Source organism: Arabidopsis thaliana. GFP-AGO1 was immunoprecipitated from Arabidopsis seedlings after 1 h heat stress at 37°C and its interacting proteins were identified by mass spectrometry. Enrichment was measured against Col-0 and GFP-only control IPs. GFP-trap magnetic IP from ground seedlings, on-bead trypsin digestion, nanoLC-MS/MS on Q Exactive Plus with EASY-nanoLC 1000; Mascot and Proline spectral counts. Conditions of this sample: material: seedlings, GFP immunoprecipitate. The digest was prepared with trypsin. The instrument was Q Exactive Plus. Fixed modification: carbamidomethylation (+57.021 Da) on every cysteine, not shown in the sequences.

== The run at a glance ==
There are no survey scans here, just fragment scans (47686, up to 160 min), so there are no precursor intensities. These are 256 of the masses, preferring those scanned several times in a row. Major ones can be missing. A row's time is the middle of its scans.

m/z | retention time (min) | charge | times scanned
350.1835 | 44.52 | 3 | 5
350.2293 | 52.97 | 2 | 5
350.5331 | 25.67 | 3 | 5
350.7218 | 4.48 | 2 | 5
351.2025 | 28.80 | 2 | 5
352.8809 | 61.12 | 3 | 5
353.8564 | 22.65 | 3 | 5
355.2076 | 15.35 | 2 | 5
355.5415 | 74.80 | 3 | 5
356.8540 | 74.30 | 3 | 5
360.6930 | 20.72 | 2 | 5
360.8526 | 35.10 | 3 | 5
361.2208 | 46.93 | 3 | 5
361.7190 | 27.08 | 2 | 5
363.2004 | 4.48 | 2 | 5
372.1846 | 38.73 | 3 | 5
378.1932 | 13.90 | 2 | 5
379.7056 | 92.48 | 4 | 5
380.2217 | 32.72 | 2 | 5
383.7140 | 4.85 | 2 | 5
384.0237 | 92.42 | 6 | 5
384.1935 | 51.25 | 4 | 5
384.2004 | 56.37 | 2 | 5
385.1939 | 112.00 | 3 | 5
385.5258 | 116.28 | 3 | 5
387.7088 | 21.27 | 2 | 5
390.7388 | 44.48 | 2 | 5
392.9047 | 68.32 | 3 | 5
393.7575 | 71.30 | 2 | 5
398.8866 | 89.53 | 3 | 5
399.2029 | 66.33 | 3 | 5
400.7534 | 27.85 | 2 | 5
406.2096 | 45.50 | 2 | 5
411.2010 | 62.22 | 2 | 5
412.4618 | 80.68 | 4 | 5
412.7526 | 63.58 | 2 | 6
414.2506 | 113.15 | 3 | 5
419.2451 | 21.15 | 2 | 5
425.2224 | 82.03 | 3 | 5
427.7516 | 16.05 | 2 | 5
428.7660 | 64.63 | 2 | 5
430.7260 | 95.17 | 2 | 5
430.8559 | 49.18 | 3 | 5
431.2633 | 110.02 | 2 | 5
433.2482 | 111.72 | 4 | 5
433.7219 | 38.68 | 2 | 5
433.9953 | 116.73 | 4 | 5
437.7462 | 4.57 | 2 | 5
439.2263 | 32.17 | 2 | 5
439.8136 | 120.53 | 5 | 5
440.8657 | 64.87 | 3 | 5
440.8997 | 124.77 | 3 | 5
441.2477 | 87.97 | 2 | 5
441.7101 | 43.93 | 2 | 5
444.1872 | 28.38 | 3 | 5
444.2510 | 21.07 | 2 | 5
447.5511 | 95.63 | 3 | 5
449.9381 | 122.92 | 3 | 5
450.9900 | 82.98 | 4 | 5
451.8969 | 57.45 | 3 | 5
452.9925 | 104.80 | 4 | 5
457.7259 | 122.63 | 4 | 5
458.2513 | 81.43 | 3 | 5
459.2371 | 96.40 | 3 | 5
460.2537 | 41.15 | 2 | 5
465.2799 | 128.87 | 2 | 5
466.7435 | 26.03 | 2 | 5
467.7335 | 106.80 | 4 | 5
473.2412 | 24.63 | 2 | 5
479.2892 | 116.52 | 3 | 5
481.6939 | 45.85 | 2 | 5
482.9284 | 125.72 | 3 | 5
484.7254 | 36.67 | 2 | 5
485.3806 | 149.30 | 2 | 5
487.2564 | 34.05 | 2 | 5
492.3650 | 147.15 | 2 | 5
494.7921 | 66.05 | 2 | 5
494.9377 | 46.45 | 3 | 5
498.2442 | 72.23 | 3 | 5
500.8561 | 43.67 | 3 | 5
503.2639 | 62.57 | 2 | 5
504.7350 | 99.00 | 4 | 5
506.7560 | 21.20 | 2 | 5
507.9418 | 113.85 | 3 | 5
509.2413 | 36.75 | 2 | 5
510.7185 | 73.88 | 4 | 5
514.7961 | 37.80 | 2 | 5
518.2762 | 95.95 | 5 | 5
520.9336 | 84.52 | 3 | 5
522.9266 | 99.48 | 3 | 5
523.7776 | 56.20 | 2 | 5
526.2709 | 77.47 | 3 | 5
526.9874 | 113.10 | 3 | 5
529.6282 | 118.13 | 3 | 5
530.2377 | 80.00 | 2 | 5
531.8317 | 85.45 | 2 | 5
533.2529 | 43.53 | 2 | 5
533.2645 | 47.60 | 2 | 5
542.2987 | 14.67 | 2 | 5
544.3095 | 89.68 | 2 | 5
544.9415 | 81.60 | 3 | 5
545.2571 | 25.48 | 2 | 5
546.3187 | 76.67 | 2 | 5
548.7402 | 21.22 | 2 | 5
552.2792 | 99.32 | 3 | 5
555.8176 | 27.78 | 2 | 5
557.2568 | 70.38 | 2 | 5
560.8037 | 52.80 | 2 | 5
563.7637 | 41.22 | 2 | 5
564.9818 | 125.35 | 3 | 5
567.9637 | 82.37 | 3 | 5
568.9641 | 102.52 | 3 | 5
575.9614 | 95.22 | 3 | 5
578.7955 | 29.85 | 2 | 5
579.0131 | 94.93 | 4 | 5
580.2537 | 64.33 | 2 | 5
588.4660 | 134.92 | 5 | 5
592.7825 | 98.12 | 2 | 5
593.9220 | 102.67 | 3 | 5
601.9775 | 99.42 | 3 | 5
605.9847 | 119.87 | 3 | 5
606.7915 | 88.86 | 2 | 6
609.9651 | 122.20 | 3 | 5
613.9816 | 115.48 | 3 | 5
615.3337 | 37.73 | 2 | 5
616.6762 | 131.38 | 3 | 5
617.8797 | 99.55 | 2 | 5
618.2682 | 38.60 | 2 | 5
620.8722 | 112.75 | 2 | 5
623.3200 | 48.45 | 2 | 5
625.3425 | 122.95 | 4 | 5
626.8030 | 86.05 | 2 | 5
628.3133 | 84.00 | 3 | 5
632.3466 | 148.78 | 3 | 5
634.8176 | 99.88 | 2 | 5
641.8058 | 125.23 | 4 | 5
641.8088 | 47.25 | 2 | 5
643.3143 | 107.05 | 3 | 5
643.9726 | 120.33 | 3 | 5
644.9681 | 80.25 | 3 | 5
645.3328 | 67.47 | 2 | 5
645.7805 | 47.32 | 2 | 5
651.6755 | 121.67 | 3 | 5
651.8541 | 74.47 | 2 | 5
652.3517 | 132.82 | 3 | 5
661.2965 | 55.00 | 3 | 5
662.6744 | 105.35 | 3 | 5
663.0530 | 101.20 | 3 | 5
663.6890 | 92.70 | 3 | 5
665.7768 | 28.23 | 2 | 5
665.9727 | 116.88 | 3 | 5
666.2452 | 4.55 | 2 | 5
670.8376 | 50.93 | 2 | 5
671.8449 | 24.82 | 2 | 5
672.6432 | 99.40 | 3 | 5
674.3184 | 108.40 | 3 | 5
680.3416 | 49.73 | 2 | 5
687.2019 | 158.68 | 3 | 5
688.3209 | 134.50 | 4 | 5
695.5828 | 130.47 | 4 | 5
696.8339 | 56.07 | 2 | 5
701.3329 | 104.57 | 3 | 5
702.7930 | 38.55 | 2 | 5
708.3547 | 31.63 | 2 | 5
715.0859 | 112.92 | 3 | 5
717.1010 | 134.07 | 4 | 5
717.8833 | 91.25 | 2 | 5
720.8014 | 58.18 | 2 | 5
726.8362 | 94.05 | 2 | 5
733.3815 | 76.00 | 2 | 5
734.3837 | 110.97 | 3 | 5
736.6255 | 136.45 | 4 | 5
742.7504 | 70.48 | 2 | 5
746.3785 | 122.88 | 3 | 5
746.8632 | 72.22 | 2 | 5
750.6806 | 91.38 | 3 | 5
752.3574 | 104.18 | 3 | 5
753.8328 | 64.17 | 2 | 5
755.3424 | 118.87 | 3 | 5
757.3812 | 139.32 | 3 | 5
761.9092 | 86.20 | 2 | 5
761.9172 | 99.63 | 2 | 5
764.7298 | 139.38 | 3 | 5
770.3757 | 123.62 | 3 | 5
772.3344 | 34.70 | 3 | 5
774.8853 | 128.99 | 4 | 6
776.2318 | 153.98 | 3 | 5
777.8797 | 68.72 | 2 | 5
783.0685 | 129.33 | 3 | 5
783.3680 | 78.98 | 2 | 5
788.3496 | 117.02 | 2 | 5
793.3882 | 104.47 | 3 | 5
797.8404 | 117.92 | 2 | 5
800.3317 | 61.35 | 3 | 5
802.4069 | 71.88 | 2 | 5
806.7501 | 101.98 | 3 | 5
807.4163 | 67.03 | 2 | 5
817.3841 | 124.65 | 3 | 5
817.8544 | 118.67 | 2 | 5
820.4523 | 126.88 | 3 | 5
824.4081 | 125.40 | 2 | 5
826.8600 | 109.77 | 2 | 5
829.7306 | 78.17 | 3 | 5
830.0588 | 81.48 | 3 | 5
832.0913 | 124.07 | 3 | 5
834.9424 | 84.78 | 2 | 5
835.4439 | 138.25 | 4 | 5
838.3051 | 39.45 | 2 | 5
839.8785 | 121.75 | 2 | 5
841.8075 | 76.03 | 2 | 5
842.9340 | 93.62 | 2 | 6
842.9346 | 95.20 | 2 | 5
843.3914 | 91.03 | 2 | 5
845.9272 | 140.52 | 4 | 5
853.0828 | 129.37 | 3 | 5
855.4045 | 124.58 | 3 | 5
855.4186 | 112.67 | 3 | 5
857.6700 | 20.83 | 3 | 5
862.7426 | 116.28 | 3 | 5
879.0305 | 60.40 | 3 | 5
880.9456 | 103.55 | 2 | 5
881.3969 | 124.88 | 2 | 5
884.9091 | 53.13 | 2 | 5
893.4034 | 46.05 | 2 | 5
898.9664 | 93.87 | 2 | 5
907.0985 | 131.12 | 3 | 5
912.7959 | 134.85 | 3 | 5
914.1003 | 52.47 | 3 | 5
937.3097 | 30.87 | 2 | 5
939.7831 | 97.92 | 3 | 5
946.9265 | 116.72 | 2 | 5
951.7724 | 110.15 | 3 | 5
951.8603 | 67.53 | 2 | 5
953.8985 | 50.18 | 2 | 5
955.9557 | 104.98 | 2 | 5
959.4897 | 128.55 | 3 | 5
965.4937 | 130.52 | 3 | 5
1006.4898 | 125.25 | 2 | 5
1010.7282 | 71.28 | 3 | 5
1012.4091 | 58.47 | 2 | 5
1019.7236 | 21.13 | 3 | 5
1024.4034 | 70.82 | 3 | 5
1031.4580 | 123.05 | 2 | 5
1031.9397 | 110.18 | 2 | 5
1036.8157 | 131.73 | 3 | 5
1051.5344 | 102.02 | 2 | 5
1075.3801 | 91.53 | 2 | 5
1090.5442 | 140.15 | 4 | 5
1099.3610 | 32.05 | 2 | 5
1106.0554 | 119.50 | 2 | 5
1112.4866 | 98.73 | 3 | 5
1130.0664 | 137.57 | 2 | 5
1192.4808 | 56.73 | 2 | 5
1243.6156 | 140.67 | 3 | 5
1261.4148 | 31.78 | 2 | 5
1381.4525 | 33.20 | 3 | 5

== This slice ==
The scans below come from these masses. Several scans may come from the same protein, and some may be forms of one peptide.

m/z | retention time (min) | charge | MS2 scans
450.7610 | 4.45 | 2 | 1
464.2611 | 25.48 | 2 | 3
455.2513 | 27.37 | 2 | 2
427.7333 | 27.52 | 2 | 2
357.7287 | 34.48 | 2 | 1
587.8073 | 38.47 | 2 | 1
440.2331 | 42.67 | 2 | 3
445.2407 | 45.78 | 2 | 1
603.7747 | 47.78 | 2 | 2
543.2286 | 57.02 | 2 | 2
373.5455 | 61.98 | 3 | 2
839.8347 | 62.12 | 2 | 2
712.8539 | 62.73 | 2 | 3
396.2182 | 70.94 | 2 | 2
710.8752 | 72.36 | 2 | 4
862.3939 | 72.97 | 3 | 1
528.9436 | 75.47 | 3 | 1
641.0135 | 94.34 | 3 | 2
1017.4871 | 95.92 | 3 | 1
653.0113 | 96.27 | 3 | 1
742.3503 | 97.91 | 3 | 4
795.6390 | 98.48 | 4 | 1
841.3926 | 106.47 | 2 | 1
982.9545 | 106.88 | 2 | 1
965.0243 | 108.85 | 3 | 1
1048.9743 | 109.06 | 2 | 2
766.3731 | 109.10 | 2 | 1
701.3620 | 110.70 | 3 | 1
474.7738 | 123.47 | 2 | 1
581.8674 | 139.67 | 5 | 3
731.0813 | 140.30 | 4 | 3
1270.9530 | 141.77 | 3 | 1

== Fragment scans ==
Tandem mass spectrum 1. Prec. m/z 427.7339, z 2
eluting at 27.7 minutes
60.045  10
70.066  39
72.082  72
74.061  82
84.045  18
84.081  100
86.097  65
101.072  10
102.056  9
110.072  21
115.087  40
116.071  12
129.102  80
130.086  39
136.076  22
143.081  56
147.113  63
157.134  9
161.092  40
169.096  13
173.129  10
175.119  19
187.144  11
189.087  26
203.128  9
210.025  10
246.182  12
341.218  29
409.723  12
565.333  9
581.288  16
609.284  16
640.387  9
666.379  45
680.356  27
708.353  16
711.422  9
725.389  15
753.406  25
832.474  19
Annotation: immonium S (60.045) | immonium V (72.082) | a(1) (74.061) | immonium K-17 (84.081) | y(1)-18 (129.102) | y(1)-17 (130.086) | y(1) (147.113) | a(2) (161.092) | b(2) (189.087) | y(2) (246.182) | a(6) (581.288) | b(6) (609.284) | y(6) (666.379) | a(7) (680.356) | b(7) (708.353) | y(7) (753.406)
Leading candidate: TSVSFSVK
Conf.: 0.98

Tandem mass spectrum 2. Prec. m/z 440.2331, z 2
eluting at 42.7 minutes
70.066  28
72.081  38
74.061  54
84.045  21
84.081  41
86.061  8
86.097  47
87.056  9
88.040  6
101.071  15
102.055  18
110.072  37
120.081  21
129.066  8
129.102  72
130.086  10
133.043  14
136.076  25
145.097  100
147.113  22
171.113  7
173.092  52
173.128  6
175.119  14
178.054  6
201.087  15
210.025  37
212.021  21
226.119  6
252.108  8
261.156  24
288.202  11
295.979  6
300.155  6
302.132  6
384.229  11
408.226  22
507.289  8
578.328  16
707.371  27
Annotation: immonium V (72.081) | a(1) (74.061) | immonium E-18 (84.045) | immonium K-17 (84.081) | immonium N (87.056) | immonium E (102.055) | immonium F (120.081) | y(1)-18 (129.102) | y(1)-17 (130.086) | a(2) (145.097) | y(1) (147.113) | internal-AV (171.113) | b(2) (173.092) | internal-AE (201.087) | y(2) (261.156) | internal-EAV (300.155) | b(3) (302.132) | y(3) (408.226) | y(4) (507.289) | y(5) (578.328) | y(6) (707.371)
Leading candidate: TAEAVFNK
Conf.: 0.99

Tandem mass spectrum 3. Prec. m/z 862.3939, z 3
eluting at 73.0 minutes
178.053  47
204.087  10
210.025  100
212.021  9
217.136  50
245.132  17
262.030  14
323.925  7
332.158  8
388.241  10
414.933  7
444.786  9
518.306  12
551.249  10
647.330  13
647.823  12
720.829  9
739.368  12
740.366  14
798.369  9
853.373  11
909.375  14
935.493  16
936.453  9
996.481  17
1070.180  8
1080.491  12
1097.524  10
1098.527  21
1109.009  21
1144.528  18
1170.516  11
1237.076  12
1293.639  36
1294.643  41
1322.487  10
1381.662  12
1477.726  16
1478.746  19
Annotation: a(2) (217.136) | b(2) (245.132) | y(4) (518.306) | y(11)^2 (647.330) | y(13)^2 (739.368) | y(8) (996.481) | y(9)-17 (1080.491) | y(9) (1097.524) | y(9)+i (1098.527) | y(11) (1293.639) | y(11)+i (1294.643) | y(13) (1477.726)
Leading candidate: MLSSEENNSNPSPVTYEADNTKR as its M+2 isotope
Conf.: 0.65
Next best: MLSSEENNSN[Deamidated]PSPVTYEADNTKR as its M+1 isotope, probability 0.10; MLSSEENN[Deamidated]SNPSPVTYEADNTKR as its M+1 isotope, probability 0.10; MLSSEEN[Deamidated]NSNPSPVTYEADNTKR as its M+1 isotope, probability 0.10

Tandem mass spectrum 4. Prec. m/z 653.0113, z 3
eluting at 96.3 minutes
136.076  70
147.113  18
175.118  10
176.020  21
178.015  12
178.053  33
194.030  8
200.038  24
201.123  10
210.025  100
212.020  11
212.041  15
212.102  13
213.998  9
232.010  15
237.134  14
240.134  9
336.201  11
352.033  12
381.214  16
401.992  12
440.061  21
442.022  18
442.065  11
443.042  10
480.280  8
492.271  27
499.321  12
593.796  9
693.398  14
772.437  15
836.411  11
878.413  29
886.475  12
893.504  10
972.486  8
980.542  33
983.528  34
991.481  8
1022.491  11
Annotation: immonium Y (136.076) | y(1) (147.113) | y(2)-17 (201.123) | b(2) (237.134) | b(3) (336.201) | y(3) (381.214) | y(4) (480.280) | y(6) (693.398) | b(9) (878.413) | y(8) (893.504) | y(9) (980.542)
Leading candidate: VHVGQGQDGVSSINVVYAK
Conf.: 0.99

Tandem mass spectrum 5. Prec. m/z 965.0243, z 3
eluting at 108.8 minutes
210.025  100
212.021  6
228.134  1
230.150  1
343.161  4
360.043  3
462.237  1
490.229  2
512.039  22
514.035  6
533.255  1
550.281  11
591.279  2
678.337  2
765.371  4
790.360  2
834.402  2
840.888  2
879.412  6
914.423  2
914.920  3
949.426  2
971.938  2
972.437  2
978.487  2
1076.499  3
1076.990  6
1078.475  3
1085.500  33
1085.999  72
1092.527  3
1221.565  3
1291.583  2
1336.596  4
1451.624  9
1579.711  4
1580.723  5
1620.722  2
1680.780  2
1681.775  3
Annotation: no ion series assigned
Leading candidate: no confident match

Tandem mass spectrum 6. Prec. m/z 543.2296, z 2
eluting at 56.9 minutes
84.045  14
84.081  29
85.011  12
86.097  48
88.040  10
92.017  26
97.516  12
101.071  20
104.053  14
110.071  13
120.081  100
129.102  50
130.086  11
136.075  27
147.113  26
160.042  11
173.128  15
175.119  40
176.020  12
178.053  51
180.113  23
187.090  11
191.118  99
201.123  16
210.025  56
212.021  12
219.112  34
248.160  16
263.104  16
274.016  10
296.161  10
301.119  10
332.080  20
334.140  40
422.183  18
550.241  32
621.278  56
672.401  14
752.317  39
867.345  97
Annotation: immonium Q-17 (84.045) | immonium D (88.040) | immonium Q (101.071) | immonium M (104.053) | immonium F (120.081) | y(1) (175.119) | a(2) (191.118) | b(2) (219.112) | internal-FD (263.104) | b(3) (334.140) | y(3) (422.183) | y(4) (550.241) | y(5) (621.278) | y(6) (752.317) | y(7) (867.345)
Leading candidate: AFDMAQCSR
Conf.: 0.99

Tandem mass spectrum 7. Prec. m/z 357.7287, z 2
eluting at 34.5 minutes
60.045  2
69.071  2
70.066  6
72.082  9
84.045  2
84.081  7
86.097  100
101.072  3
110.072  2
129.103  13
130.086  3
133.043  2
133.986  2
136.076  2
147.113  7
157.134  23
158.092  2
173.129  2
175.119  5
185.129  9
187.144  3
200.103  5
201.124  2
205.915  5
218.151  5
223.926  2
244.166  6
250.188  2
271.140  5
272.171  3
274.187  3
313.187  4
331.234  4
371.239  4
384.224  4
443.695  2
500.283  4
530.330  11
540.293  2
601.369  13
Annotation: immonium Q-17 (84.045) | immonium K-17 (84.081) | immonium L/I (86.097) | immonium Q (101.072) | y(1)-18 (129.103) | y(1)-17 (130.086) | y(1) (147.113) | a(2) (157.134) | b(2) (185.129) | internal-AQ (200.103) | y(2)-17 (201.124) | y(2) (218.151) | internal-AAQ (271.140) | internal-AQL (313.187) | y(3) (331.234) | b(4) (384.224) | y(5) (530.330) | y(6) (601.369)
Leading candidate: LAAQLAK
Conf.: 0.98

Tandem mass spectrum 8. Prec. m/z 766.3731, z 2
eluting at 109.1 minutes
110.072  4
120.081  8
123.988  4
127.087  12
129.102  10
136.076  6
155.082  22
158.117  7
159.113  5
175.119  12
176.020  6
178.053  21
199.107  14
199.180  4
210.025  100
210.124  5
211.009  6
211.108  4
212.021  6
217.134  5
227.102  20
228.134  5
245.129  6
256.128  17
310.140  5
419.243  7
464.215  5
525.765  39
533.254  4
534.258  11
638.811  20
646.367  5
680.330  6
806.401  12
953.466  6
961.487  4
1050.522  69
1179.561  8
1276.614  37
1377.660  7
Annotation: immonium F (120.081) | a(2) (127.087) | b(2) (155.082) | y(1) (175.119) | internal-PT (199.107) | internal-PF-28 (217.134) | internal-PE (227.102) | a(3) (228.134) | internal-PF (245.129) | b(3) (256.128) | y(3) (419.243) | b(5)-18 (464.215) | y(8)^2 (525.765) | y(10)^2 (638.811) | y(5) (646.367) | y(11)-18^2 (680.330) | y(6) (806.401) | y(7) (953.466) | y(8) (1050.522) | y(9) (1179.561) | y(10) (1276.614) | y(11) (1377.660)
Leading candidate: GPTPEPFCQVMLR
Conf.: 0.99

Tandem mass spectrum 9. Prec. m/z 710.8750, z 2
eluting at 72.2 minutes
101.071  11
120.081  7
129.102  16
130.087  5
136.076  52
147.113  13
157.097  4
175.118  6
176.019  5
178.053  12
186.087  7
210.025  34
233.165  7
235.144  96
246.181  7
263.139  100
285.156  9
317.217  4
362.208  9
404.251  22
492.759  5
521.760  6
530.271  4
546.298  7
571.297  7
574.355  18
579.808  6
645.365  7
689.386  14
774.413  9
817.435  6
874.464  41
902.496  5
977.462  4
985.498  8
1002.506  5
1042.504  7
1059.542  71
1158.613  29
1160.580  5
Annotation: immonium Q (101.071) | y(1)-18 (129.102) | y(1)-17 (130.087) | immonium Y (136.076) | y(1) (147.113) | internal-VG (157.097) | internal-GQ (186.087) | a(2) (235.144) | y(2) (246.181) | b(2) (263.139) | internal-VGQ (285.156) | y(3) (317.217) | b(3) (362.208) | y(4) (404.251) | y(10)-18^2 (492.759) | y(11)-17^2 (521.760) | y(11)^2 (530.271) | y(12)-17^2 (571.297) | y(6) (574.355) | y(12)^2 (579.808) | y(7) (689.386) | y(8) (817.435) | y(9) (874.464) | y(10)-17 (985.498) | y(11)-17 (1042.504) | y(11) (1059.542) | y(12) (1158.613)
Leading candidate: VYVGQGQDGISAVK
Conf.: 0.99

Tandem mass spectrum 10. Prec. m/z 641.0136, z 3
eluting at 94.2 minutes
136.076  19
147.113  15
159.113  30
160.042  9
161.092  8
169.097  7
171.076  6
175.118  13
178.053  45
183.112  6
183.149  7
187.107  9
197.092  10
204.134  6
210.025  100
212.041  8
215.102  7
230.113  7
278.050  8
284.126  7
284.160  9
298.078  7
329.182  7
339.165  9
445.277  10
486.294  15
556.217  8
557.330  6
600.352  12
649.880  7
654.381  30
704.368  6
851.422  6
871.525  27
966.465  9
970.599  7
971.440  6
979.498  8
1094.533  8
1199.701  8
Annotation: immonium Y (136.076) | y(1) (147.113) | a(2) (187.107) | b(2)-18 (197.092) | b(2) (215.102) | b(3)-18 (284.126) | internal-VTQ (329.182) | y(11)^2 (600.352) | y(12)^2 (649.880) | y(8) (871.525) | y(9) (970.599) | y(11) (1199.701)
Leading candidate: [Acetyl]-ATSGTYVTQVPLKGTVEK
Conf.: 0.90

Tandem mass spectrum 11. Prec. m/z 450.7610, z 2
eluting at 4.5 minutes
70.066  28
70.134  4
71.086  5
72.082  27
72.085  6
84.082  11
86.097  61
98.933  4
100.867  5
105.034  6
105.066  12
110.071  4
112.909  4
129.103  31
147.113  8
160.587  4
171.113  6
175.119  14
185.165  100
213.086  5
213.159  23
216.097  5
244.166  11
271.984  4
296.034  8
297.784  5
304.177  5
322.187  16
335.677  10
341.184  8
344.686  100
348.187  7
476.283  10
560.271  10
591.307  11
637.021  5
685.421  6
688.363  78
Annotation: immonium P (70.066) | immonium V (72.082) | immonium K-17 (84.082) | immonium L/I (86.097) | y(1)-18 (129.103) | y(1) (147.113) | a(2) (185.165) | internal-PD (213.086) | b(2) (213.159) | y(6)-18^2 (335.677) | internal-PDK (341.184) | y(6)^2 (344.686) | y(3) (348.187) | y(4) (476.283) | y(5) (591.307) | y(6) (688.363)
Leading candidate: LVPDKSNK
Conf.: 0.98

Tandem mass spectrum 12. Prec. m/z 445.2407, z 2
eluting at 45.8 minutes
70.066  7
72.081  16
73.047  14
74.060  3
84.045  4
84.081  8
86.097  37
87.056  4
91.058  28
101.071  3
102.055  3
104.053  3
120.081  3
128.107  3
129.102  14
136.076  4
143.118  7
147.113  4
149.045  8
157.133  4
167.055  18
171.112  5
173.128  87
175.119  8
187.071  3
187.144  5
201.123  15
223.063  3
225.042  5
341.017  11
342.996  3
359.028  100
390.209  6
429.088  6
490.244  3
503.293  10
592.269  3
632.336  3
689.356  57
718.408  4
Annotation: immonium E-18 (84.045) | immonium L/I (86.097) | immonium Q (101.071) | immonium E (102.055) | internal-IG-28 (143.118) | internal-IG (171.112) | a(2) (173.128) | y(1) (175.119) | internal-GE (187.071) | b(2) (201.123) | y(3) (390.209) | y(4) (503.293) | y(5) (632.336) | y(6) (689.356)
Leading candidate: SIGELSQR
Conf.: 0.99

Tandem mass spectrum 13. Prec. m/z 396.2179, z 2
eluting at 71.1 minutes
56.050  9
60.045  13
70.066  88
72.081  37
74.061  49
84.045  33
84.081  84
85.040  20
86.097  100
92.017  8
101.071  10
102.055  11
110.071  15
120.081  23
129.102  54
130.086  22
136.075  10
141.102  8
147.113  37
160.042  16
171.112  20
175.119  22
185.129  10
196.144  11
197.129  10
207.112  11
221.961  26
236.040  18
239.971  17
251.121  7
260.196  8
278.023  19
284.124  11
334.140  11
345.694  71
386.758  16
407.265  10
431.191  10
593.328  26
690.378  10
Annotation: immonium P (70.066) | a(1) (74.061) | immonium K-17 (84.081) | immonium L/I (86.097) | immonium F (120.081) | y(1)-18 (129.102) | y(1)-17 (130.086) | y(1) (147.113) | a(2) (171.112) | y(2) (260.196) | internal-PAD (284.124) | internal-ADF (334.140) | y(6)^2 (345.694) | y(3) (407.265) | internal-PADF (431.191) | y(5) (593.328) | y(6) (690.378)
Leading candidate: TPADFLK
Conf.: 0.99

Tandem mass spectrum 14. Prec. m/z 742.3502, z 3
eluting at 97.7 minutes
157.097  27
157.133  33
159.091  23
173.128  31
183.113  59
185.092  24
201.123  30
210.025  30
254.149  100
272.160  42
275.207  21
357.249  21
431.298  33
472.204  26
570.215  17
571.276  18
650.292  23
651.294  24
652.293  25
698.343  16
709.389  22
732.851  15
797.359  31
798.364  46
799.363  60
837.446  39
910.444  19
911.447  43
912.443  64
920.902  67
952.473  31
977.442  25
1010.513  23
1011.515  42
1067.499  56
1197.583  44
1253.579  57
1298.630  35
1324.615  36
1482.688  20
Annotation: internal-GV (157.097) | immonium W (159.091) | a(2) (173.128) | b(2)-18 (183.113) | b(2) (201.123) | b(3)-18 (254.149) | b(3) (272.160) | y(2) (275.207) | y(3)-17 (357.249) | y(4) (431.298) | y(6) (709.389) | y(15)-18^2 (797.359) | y(8) (837.446) | y(18)^2 (920.902) | y(9) (952.473) | y(19)^2 (977.442) | y(10) (1067.499) | y(11) (1253.579) | y(12) (1324.615) | y(14) (1482.688)
Leading candidate: LSAIGGDEGTAWDDGAYDGVKK
Conf.: 0.99

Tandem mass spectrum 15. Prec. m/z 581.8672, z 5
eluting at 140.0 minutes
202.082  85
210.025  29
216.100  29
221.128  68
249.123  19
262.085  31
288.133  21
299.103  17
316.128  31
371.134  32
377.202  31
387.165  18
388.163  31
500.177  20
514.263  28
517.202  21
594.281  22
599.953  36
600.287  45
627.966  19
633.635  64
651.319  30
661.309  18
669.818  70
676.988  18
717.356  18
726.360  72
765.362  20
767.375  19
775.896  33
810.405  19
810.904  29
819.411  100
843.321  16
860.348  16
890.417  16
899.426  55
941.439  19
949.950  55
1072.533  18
Annotation: b(2) (202.082) | y(4)-17^2 (249.123) | internal-TC (262.085) | internal-WE-28 (288.133) | internal-WE (316.128) | b(3)-17 (371.134) | y(3) (377.202) | internal-WEA (387.165) | b(3) (388.163) | b(4)-17 (500.177) | y(4) (514.263) | b(4) (517.202) | y(15)^3 (599.953) | y(15)^3+i (600.287) | y(16)^3 (633.635) | y(5) (651.319) | y(11)-17^2 (661.309) | y(11)^2 (669.818) | y(12)-18^2 (717.356) | y(12)^2 (726.360) | y(6) (765.362) | y(13)-17^2 (767.375) | y(13)^2 (775.896) | y(14)-18^2 (810.405) | y(14)-17^2 (810.904) | y(14)^2 (819.411) | b(8)-17 (843.321) | b(8) (860.348) | y(15)-18^2 (890.417) | y(15)^2 (899.426) | y(16)-17^2 (941.439) | y(16)^2 (949.950) | y(9) (1072.533)
Leading candidate: SNWEAGNTFTCSVLHEGLHNHHTEK
Conf.: 0.99

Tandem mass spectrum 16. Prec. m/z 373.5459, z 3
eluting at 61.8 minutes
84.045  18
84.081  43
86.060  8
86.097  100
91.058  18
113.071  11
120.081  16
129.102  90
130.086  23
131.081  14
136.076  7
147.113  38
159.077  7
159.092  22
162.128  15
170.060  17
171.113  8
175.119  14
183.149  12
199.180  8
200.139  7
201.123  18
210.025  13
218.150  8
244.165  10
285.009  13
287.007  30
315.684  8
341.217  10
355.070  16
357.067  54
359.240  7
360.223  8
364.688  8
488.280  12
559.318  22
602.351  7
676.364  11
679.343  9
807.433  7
Annotation: immonium K-17 (84.081) | immonium L/I (86.097) | immonium F (120.081) | y(1)-18 (129.102) | y(1)-17 (130.086) | y(1) (147.113) | a(2) (171.113) | y(2)-18 (200.139) | y(2)-17 (201.123) | y(2) (218.150) | y(4) (360.223) | y(7) (679.343) | y(8) (807.433)
Leading candidate: TPLKDGFAAAK
Conf.: 0.99

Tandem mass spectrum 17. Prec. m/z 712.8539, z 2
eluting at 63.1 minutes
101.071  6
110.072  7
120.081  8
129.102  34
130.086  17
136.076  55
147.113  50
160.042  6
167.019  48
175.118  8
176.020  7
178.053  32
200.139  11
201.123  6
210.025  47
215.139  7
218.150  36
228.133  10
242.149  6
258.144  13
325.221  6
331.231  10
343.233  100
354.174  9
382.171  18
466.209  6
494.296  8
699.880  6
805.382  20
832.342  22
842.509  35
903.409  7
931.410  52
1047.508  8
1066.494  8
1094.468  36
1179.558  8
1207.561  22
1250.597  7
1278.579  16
Annotation: y(1)-18 (129.102) | y(1)-17 (130.086) | immonium Y (136.076) | y(1) (147.113) | y(2)-18 (200.139) | y(2)-17 (201.123) | y(2) (218.150) | y(3) (331.231) | b(8)^2 (466.209) | y(4) (494.296) | b(7) (832.342) | a(8) (903.409) | b(8) (931.410) | b(9) (1094.468) | a(10) (1179.558) | b(10) (1207.561) | a(11) (1250.597) | b(11) (1278.579)
Leading candidate: [Acetyl]-SSSREENVYLAK
Conf.: 0.90

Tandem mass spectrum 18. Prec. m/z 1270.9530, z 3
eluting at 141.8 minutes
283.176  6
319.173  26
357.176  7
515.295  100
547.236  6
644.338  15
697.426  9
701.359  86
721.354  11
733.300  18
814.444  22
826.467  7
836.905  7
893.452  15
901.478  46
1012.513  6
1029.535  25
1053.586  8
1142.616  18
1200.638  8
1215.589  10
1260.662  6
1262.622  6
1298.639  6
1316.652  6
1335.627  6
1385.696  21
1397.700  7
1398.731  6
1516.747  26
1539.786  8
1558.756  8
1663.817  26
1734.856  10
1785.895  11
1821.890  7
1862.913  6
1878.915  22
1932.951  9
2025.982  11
Annotation: internal-PGK (283.176) | y(3) (319.173) | internal-LEN (357.176) | y(5) (515.295) | b(6) (547.236) | y(6) (644.338) | y(7) (701.359) | b(8) (733.300) | y(8) (814.444) | b(17)^2 (836.905) | b(18)^2 (893.452) | y(9) (901.478) | y(10)-17 (1012.513) | y(10) (1029.535) | y(11) (1142.616) | b(13) (1215.589) | y(24)^2 (1298.639) | b(14) (1316.652) | y(13) (1385.696) | y(14) (1516.747) | y(29)^2 (1539.786) | b(16) (1558.756) | y(15) (1663.817) | y(16) (1734.856) | b(18) (1785.895) | y(17) (1821.890) | y(18) (1878.915) | b(19) (1932.951) | y(19) (2025.982)
Leading candidate: STTAGEADPGKSLTLENLFGSAFMNELQSIGEPVSGR
Conf.: 0.99

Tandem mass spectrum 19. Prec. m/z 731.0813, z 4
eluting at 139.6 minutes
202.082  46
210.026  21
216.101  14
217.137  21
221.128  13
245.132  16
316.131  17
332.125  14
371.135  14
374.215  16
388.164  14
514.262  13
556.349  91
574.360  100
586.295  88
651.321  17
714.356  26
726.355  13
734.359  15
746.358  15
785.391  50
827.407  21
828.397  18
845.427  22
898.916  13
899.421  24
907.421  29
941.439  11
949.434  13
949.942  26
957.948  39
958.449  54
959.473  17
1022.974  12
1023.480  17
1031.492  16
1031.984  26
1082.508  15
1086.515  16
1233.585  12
Annotation: b(2) (202.082) | b(3)-17 (371.135) | b(3) (388.164) | y(4) (514.262) | y(5) (651.321) | y(12)^2 (734.359) | y(14)^2 (827.407) | y(15)-17^2 (898.916) | y(15)-17^2+i (899.421) | y(15)^2 (907.421) | y(16)-17^2 (949.434) | y(16)-17^2+i (949.942) | y(16)^2 (957.948) | y(16)^2+i (958.449) | y(17)-17^2 (1022.974) | y(17)-17^2+i (1023.480) | y(17)^2 (1031.492) | y(17)^2+i (1031.984)
Leading candidate: SNWEAGNTFTCSVLH[Oxidation]EGLHNHHTEK
Conf.: 0.20
Next best: SNWEAGNTFTCSVLHEGLH[Oxidation]NHHTEK, probability 0.15; anything else, probability 0.65

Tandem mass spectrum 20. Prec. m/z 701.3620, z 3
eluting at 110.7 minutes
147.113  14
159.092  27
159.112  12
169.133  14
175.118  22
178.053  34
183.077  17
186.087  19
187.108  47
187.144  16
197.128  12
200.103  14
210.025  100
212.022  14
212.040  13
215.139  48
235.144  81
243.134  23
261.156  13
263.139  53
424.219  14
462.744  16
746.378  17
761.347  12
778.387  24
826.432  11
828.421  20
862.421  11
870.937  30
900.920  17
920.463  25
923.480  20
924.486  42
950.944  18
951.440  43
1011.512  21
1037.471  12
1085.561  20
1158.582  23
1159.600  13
Against scan 9, this peptide measures about 681.33 Da heavier. Recurring here: that scan's b(2) and y(1). Shifted by that mass, divided by the ion's charge: that scan's y(4) to 1085.561 (y(9) here), y(11)^2 to 870.937 (y(16)^2 here), y(12)^2 to 920.463 (y(17)^2 here).
Annotation: y(1) (147.113) | a(2) (235.144) | y(2) (261.156) | b(2) (263.139) | y(3) (424.219) | y(14)^2 (778.387) | y(6) (828.421) | y(16)-17^2 (862.421) | y(16)^2 (870.937) | y(17)^2 (920.463) | y(9) (1085.561)
Leading candidate: VYVGQGQDGISAVKFEYNK
Conf.: 0.90

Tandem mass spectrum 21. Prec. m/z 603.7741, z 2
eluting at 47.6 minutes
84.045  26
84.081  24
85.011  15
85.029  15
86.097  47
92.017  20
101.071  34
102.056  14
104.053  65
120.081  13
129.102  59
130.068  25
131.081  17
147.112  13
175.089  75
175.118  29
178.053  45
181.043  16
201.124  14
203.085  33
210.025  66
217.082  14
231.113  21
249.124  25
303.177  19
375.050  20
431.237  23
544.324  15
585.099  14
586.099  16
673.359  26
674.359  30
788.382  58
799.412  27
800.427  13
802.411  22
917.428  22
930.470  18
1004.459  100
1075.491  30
Annotation: immonium E-18 (84.045) | immonium L/I (86.097) | immonium Q (101.071) | immonium E (102.056) | immonium M (104.053) | a(2) (175.089) | y(1) (175.118) | b(2) (203.085) | internal-SE (217.082) | y(3) (303.177) | y(4) (431.237) | y(5) (544.324) | y(6) (673.359) | y(7) (788.382) | y(8) (917.428) | y(9) (1004.459) | y(10) (1075.491)
Leading candidate: MASEDEIQGAR
Conf.: 0.99

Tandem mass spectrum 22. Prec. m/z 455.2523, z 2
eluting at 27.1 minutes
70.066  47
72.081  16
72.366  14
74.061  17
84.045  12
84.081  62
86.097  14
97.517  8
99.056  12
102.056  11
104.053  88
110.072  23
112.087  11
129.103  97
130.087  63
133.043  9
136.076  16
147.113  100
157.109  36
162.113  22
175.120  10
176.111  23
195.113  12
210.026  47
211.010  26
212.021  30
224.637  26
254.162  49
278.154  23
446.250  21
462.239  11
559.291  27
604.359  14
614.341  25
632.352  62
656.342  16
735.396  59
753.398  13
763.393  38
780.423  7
Annotation: immonium P (70.066) | immonium K-17 (84.081) | immonium M (104.053) | immonium R-17 (112.087) | y(1)-18 (129.103) | y(1)-17 (130.087) | y(1) (147.113) | internal-PP (195.113) | b(4)^2 (224.637) | b(2) (254.162) | y(2) (278.154) | parent-18^2 (446.250) | y(4) (462.239) | y(5) (559.291) | a(6) (604.359) | b(6)-18 (614.341) | b(6) (632.352) | y(6) (656.342) | a(7) (735.396) | y(7) (753.398) | b(7) (763.393)
Leading candidate: RPPPPSMK
Conf.: 0.99

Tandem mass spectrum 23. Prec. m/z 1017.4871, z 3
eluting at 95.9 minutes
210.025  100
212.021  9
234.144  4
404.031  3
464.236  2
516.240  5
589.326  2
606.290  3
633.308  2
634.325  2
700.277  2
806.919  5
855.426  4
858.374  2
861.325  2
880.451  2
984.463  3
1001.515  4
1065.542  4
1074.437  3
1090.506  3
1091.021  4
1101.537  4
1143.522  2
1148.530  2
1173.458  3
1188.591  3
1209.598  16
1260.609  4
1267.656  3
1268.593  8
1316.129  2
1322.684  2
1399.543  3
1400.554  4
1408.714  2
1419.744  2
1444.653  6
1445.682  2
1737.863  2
Annotation: y(5) (589.326) | y(20)^2 (1090.506) | y(22)^2 (1188.591) | y(10) (1209.598) | y(24)^2 (1260.609) | y(25)-17^2 (1316.129) | y(11) (1322.684) | y(15) (1737.863)
Leading candidate: ATTEQSGPVGGDNVDSNVLPYCSINKAEK
Conf.: 0.90
Probably co-isolated: KAGGSDPLEEYCNDNPETDECRTYDN [z=3] - b(6) (516.240) | b(9) (855.426) | b(10) (984.463) | y(9) (1173.458) | y(11) (1399.543)

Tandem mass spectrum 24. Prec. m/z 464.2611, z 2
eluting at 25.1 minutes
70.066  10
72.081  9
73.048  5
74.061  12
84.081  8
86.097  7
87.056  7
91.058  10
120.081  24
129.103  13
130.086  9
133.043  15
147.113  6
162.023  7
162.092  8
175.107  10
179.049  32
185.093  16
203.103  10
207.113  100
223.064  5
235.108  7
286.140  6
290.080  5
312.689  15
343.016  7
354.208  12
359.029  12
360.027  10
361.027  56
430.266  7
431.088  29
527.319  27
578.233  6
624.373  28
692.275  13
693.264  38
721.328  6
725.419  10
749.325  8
Annotation: immonium P (70.066) | immonium V (72.081) | a(1) (74.061) | immonium K-17 (84.081) | y(1)-18 (129.103) | y(1)-17 (130.086) | y(1) (147.113) | a(2) (175.107) | b(2)-18 (185.093) | b(2) (203.103) | b(3)-18 (286.140) | y(6)^2 (312.689) | y(7)-18^2 (354.208) | y(4) (430.266) | y(5) (527.319) | y(6) (624.373) | y(7) (725.419)
Leading candidate: TTTPPPSVK
Conf.: 0.99

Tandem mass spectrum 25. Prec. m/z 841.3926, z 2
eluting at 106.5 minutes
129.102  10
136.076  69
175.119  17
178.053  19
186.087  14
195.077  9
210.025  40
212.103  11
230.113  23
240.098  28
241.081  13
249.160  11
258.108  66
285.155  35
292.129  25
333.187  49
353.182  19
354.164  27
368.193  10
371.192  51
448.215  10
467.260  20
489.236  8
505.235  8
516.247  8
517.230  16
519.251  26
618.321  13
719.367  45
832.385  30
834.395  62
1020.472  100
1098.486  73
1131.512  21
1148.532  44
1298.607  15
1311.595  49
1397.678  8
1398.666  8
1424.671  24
Annotation: immonium Y (136.076) | y(1) (175.119) | a(2) (230.113) | b(2)-18 (240.098) | b(2)-17 (241.081) | b(2) (258.108) | internal-YQ (292.129) | y(3) (333.187) | b(3)-18 (353.182) | b(3)-17 (354.164) | b(3) (371.192) | y(4) (448.215) | b(4)-18 (516.247) | b(4)-17 (517.230) | y(5) (519.251) | y(6) (618.321) | y(7) (719.367) | parent-18^2 (832.385) | y(8) (834.395) | y(9) (1020.472) | y(10)-17 (1131.512) | y(10) (1148.532) | y(11) (1311.595) | y(12) (1424.671)
Leading candidate: QELYQWDTVADSAR
Conf.: 0.99

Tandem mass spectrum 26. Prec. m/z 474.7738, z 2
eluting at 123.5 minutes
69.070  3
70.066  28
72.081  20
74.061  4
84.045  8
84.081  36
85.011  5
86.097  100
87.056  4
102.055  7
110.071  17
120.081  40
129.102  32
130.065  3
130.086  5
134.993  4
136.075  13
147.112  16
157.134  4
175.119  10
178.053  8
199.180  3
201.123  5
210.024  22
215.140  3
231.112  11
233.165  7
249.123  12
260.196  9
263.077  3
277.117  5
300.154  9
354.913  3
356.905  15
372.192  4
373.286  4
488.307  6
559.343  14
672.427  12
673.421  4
Annotation: immonium E-18 (84.045) | immonium K-17 (84.081) | immonium L/I (86.097) | a(1) (102.055) | immonium F (120.081) | y(1)-18 (129.102) | y(1)-17 (130.086) | y(1) (147.112) | a(2) (249.123) | y(2) (260.196) | b(2) (277.117) | internal-LAD (300.154) | b(3)-18 (372.192) | y(4) (488.307) | y(5) (559.343) | y(6) (672.427)
Leading candidate: EFLADILK
Conf.: 0.99

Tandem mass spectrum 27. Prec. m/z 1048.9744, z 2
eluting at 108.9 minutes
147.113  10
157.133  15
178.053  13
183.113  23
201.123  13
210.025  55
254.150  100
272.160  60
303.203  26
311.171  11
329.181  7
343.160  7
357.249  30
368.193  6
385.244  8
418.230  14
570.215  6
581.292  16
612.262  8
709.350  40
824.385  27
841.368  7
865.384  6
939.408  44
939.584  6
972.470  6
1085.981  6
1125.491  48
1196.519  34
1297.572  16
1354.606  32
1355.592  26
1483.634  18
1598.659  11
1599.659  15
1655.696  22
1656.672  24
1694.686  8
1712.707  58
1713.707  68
Against scan 14, the neutral mass is about 128.09 Da lighter. Shared peaks include scan 14's b(2) and b(3). Moved by the same mass: scan 14's y(2) to 147.113 (y(1) here), y(4) to 303.203 (y(3) here), y(6) to 581.292 (y(5) here), y(8) to 709.350 (y(7) here), y(9) to 824.385 (y(8) here).
Annotation: y(1) (147.113) | b(2)-18 (183.113) | b(2) (201.123) | b(3)-18 (254.150) | b(3) (272.160) | y(3) (303.203) | internal-SAIG (329.181) | internal-IGGD (343.160) | a(4) (357.249) | b(4) (385.244) | y(4) (418.230) | y(5) (581.292) | y(7) (709.350) | y(8) (824.385) | y(9) (939.408) | b(11) (972.470) | y(10) (1125.491) | y(11) (1196.519) | y(12) (1297.572) | y(13) (1354.606) | y(14) (1483.634) | y(15) (1598.659) | y(15)+i (1599.659) | y(16) (1655.696) | y(17)-18 (1694.686) | y(17) (1712.707) | y(17)+i (1713.707)
Leading candidate: LSAIGGDEGTAWDDGAYDGVK
Conf.: 0.99

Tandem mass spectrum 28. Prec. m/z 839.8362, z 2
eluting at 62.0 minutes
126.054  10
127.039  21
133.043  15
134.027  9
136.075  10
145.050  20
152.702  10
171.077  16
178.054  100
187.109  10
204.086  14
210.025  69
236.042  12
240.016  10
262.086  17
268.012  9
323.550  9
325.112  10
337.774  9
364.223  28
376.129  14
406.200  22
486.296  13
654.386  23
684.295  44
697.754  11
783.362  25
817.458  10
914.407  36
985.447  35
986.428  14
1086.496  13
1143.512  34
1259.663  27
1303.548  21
Annotation: a(1) (133.043) | immonium Y (136.075) | b(2) (262.086) | b(3) (376.129) | y(4) (406.200) | y(6) (684.295) | y(7) (783.362) | y(8) (914.407) | y(9) (985.447) | y(10) (1086.496) | y(11) (1143.512) | y(12) (1303.548)
Leading candidate: CTNCGTAMVYDSGSR
Conf.: 0.99

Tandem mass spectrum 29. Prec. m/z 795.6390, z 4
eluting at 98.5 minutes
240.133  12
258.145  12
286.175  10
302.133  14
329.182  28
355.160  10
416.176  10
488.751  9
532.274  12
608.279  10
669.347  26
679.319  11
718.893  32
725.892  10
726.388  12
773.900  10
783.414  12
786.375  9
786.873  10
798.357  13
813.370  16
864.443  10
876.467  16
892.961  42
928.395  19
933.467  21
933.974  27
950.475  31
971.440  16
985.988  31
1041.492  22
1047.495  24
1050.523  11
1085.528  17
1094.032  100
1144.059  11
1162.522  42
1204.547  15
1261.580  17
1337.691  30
Annotation: y(11)^2 (669.347) | y(12)^2 (725.892) | y(12)^2+i (726.388) | y(16)^2 (933.467) | y(16)^2+i (933.974) | y(11) (1337.691)
Leading candidate: ATTEQSGPVGGDNVDSNVLPYCSINKAEKK as its M+1 isotope
Conf.: 0.50
Next best: ATTEQSGPVGGDNVDSN[Deamidated]VLPYCSINKAEKK, probability 0.05; anything else, probability 0.45

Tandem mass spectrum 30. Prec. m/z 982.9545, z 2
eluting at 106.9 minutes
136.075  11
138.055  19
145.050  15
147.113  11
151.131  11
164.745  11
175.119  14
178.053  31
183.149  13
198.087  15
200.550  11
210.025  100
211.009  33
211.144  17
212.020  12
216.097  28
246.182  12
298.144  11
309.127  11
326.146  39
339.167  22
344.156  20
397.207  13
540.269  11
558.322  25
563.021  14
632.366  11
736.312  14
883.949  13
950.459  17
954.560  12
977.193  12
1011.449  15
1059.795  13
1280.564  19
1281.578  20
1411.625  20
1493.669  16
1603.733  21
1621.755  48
Annotation: immonium Y (136.075) | y(1) (147.113) | b(2)-18 (198.087) | b(2) (216.097) | b(3)-18 (326.146) | b(3) (344.156) | y(3) (397.207) | y(8) (950.459) | y(12) (1411.625) | y(14)-18 (1603.733) | y(14) (1621.755)
Leading candidate: NTQPIMNTN[Deamidated]GSYFVYSK
Conf.: 0.75
Next best: NTQPIMN[Deamidated]TNGSYFVYSK, probability 0.15

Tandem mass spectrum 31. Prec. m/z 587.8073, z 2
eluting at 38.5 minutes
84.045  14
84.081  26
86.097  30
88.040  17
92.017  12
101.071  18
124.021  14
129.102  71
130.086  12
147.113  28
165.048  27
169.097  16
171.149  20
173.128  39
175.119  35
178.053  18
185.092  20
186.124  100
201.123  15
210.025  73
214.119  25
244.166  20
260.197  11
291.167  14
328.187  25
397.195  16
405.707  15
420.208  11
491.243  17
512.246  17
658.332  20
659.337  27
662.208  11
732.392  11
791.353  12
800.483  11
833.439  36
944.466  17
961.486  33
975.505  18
Annotation: immonium E-18 (84.045) | immonium K-17 (84.081) | immonium L/I (86.097) | immonium Q (101.071) | y(1)-18 (129.102) | y(1)-17 (130.086) | y(1) (147.113) | a(2) (186.124) | b(2) (214.119) | y(3) (291.167) | y(4) (420.208) | y(5) (491.243) | y(7) (732.392) | y(8) (833.439) | y(9)-17 (944.466) | y(9) (961.486)
Leading candidate: NVQTLQAEGSK
Conf.: 0.99

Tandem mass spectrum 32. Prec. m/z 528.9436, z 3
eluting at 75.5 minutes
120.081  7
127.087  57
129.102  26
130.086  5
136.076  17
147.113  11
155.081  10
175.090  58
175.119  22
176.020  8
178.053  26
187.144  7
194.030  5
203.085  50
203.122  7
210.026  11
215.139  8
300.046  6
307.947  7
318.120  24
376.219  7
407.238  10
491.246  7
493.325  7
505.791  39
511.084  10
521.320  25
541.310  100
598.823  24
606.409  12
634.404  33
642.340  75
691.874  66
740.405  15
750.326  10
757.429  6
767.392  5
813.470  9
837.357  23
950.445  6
Annotation: internal-PG-28 (127.087) | internal-PG (155.081) | a(2) (175.090) | y(1) (175.119) | b(2) (203.085) | y(9)^2 (505.791) | y(10)^2 (541.310) | y(11)^2 (598.823) | y(12)^2 (642.340) | y(13)^2 (691.874) | y(6)-17 (740.405) | y(6) (757.429)
Leading candidate: AMVSDAPGVPLRSER
Conf.: 0.99

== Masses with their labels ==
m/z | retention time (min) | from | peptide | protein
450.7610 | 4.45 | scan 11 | LVPDKSNK | HSP90-1
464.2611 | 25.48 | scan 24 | TTTPPPSVK | A_IG002N01.4 protein (O04604)
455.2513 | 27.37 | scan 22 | RPPPPSMK | A_IG002N01.4 protein (O04604)
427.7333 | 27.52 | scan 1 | TSVSFSVK | RPI3
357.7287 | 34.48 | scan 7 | LAAQLAK | At1g15480
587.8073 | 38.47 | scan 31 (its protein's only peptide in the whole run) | NVQTLQAEGSK | T18I24.3 (rests on one peptide)
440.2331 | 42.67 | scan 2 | TAEAVFNK | At1g15480
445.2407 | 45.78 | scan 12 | SIGELSQR | A_IG002N01.4 protein (O04604)
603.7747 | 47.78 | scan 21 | MASEDEIQGAR | Protein CHAPERONE-LIKE PROTEIN OF POR1, chloroplastic (A0A5S9XJR6)
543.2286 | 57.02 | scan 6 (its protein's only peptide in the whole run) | AFDMAQCSR | At4g18030 (rests on one peptide)
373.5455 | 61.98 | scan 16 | TPLKDGFAAAK | RPI3
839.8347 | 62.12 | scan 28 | CTNCGTAMVYDSGSR | PGRL1A
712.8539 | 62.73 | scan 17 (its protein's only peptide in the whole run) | [Acetyl]-SSSREENVYLAK | GRF7 (rests on one peptide)
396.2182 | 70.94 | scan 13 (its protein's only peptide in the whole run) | TPADFLK | LSM6A (or a close relative) (rests on one peptide)
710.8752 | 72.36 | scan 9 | VYVGQGQDGISAVK | JAL33
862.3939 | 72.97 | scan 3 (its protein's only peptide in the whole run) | MLSSEENNSNPSPVTYEADNTKR as its M+2 isotope (uncertain) | T18I24.3 (rests on one peptide)
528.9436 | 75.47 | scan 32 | AMVSDAPGVPLRSER | A_IG002N01.4 protein (O04604)
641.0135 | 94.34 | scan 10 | [Acetyl]-ATSGTYVTQVPLKGTVEK | Bet v I/Major latex protein domain-containing protein (A0A654FB49)
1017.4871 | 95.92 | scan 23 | ATTEQSGPVGGDNVDSNVLPYCSINKAEK | PGRL1A
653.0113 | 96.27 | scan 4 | VHVGQGQDGVSSINVVYAK | JAL33
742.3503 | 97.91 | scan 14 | LSAIGGDEGTAWDDGAYDGVKK | JAL33
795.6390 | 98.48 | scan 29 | ATTEQSGPVGGDNVDSNVLPYCSINKAEKK as its M+1 isotope (uncertain) | PGRL1A, if the peptide is right
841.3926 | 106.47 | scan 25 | QELYQWDTVADSAR | XYL1
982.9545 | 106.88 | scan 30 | NTQPIMNTN[Deamidated]GSYFVYSK (site uncertain) | -
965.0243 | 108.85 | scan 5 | no label | -
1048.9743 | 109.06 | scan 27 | LSAIGGDEGTAWDDGAYDGVK | JAL33
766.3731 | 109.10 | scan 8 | GPTPEPFCQVMLR | GLX1
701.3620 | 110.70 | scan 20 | VYVGQGQDGISAVKFEYNK | JAL33
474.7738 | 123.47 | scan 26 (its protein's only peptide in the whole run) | EFLADILK | RAF24 (rests on one peptide)
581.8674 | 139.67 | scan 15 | SNWEAGNTFTCSVLHEGLHNHHTEK | -
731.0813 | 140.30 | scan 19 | SNWEAGNTFTCSVLH[Oxidation]EGLHNHHTEK (only a guess) | -
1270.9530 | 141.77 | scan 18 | STTAGEADPGKSLTLENLFGSAFMNELQSIGEPVSGR | A_IG002N01.4 protein (O04604)

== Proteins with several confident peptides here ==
- Scans 1 and 16: 2 peptides of Probable ribose-5-phosphate isomerase 3, chloroplastic (RPI3, Q9S726). These scans cover residues 30-37 and 232-242 of its 276 residues.
- Scans 2 and 7: 2 peptides of Pentatricopeptide repeat-containing protein At1g15480, mitochondrial (At1g15480, Q9XI21). These scans cover residues 245-252 and 574-580 of its 594 residues.
- Scans 3 and 31: 2 peptides of BZIP transcriptional activator RSG, putative (T18I24.3, Q9C537). These scans cover residues 215-237 and 260-270 of its 405 residues.
- Scans 4, 9, 14, 20 and 27: 5 peptides of Jacalin-related lectin 33 (JAL33, O04311). These scans cover residues 27-45 and 157-197 of its 300 residues.
- Scans 12, 18, 22, 24 and 32: 5 peptides of A_IG002N01.4 protein (A_IG002N01.4, O04604). These scans cover residues 673-749 of its 1028 residues.
- Scans 23 and 28: 2 peptides of PGR5-like protein 1A, chloroplastic (PGRL1A, Q8H112). These scans cover residues 61-89 and 300-314 of its 324 residues. Scan 29 may belong here too.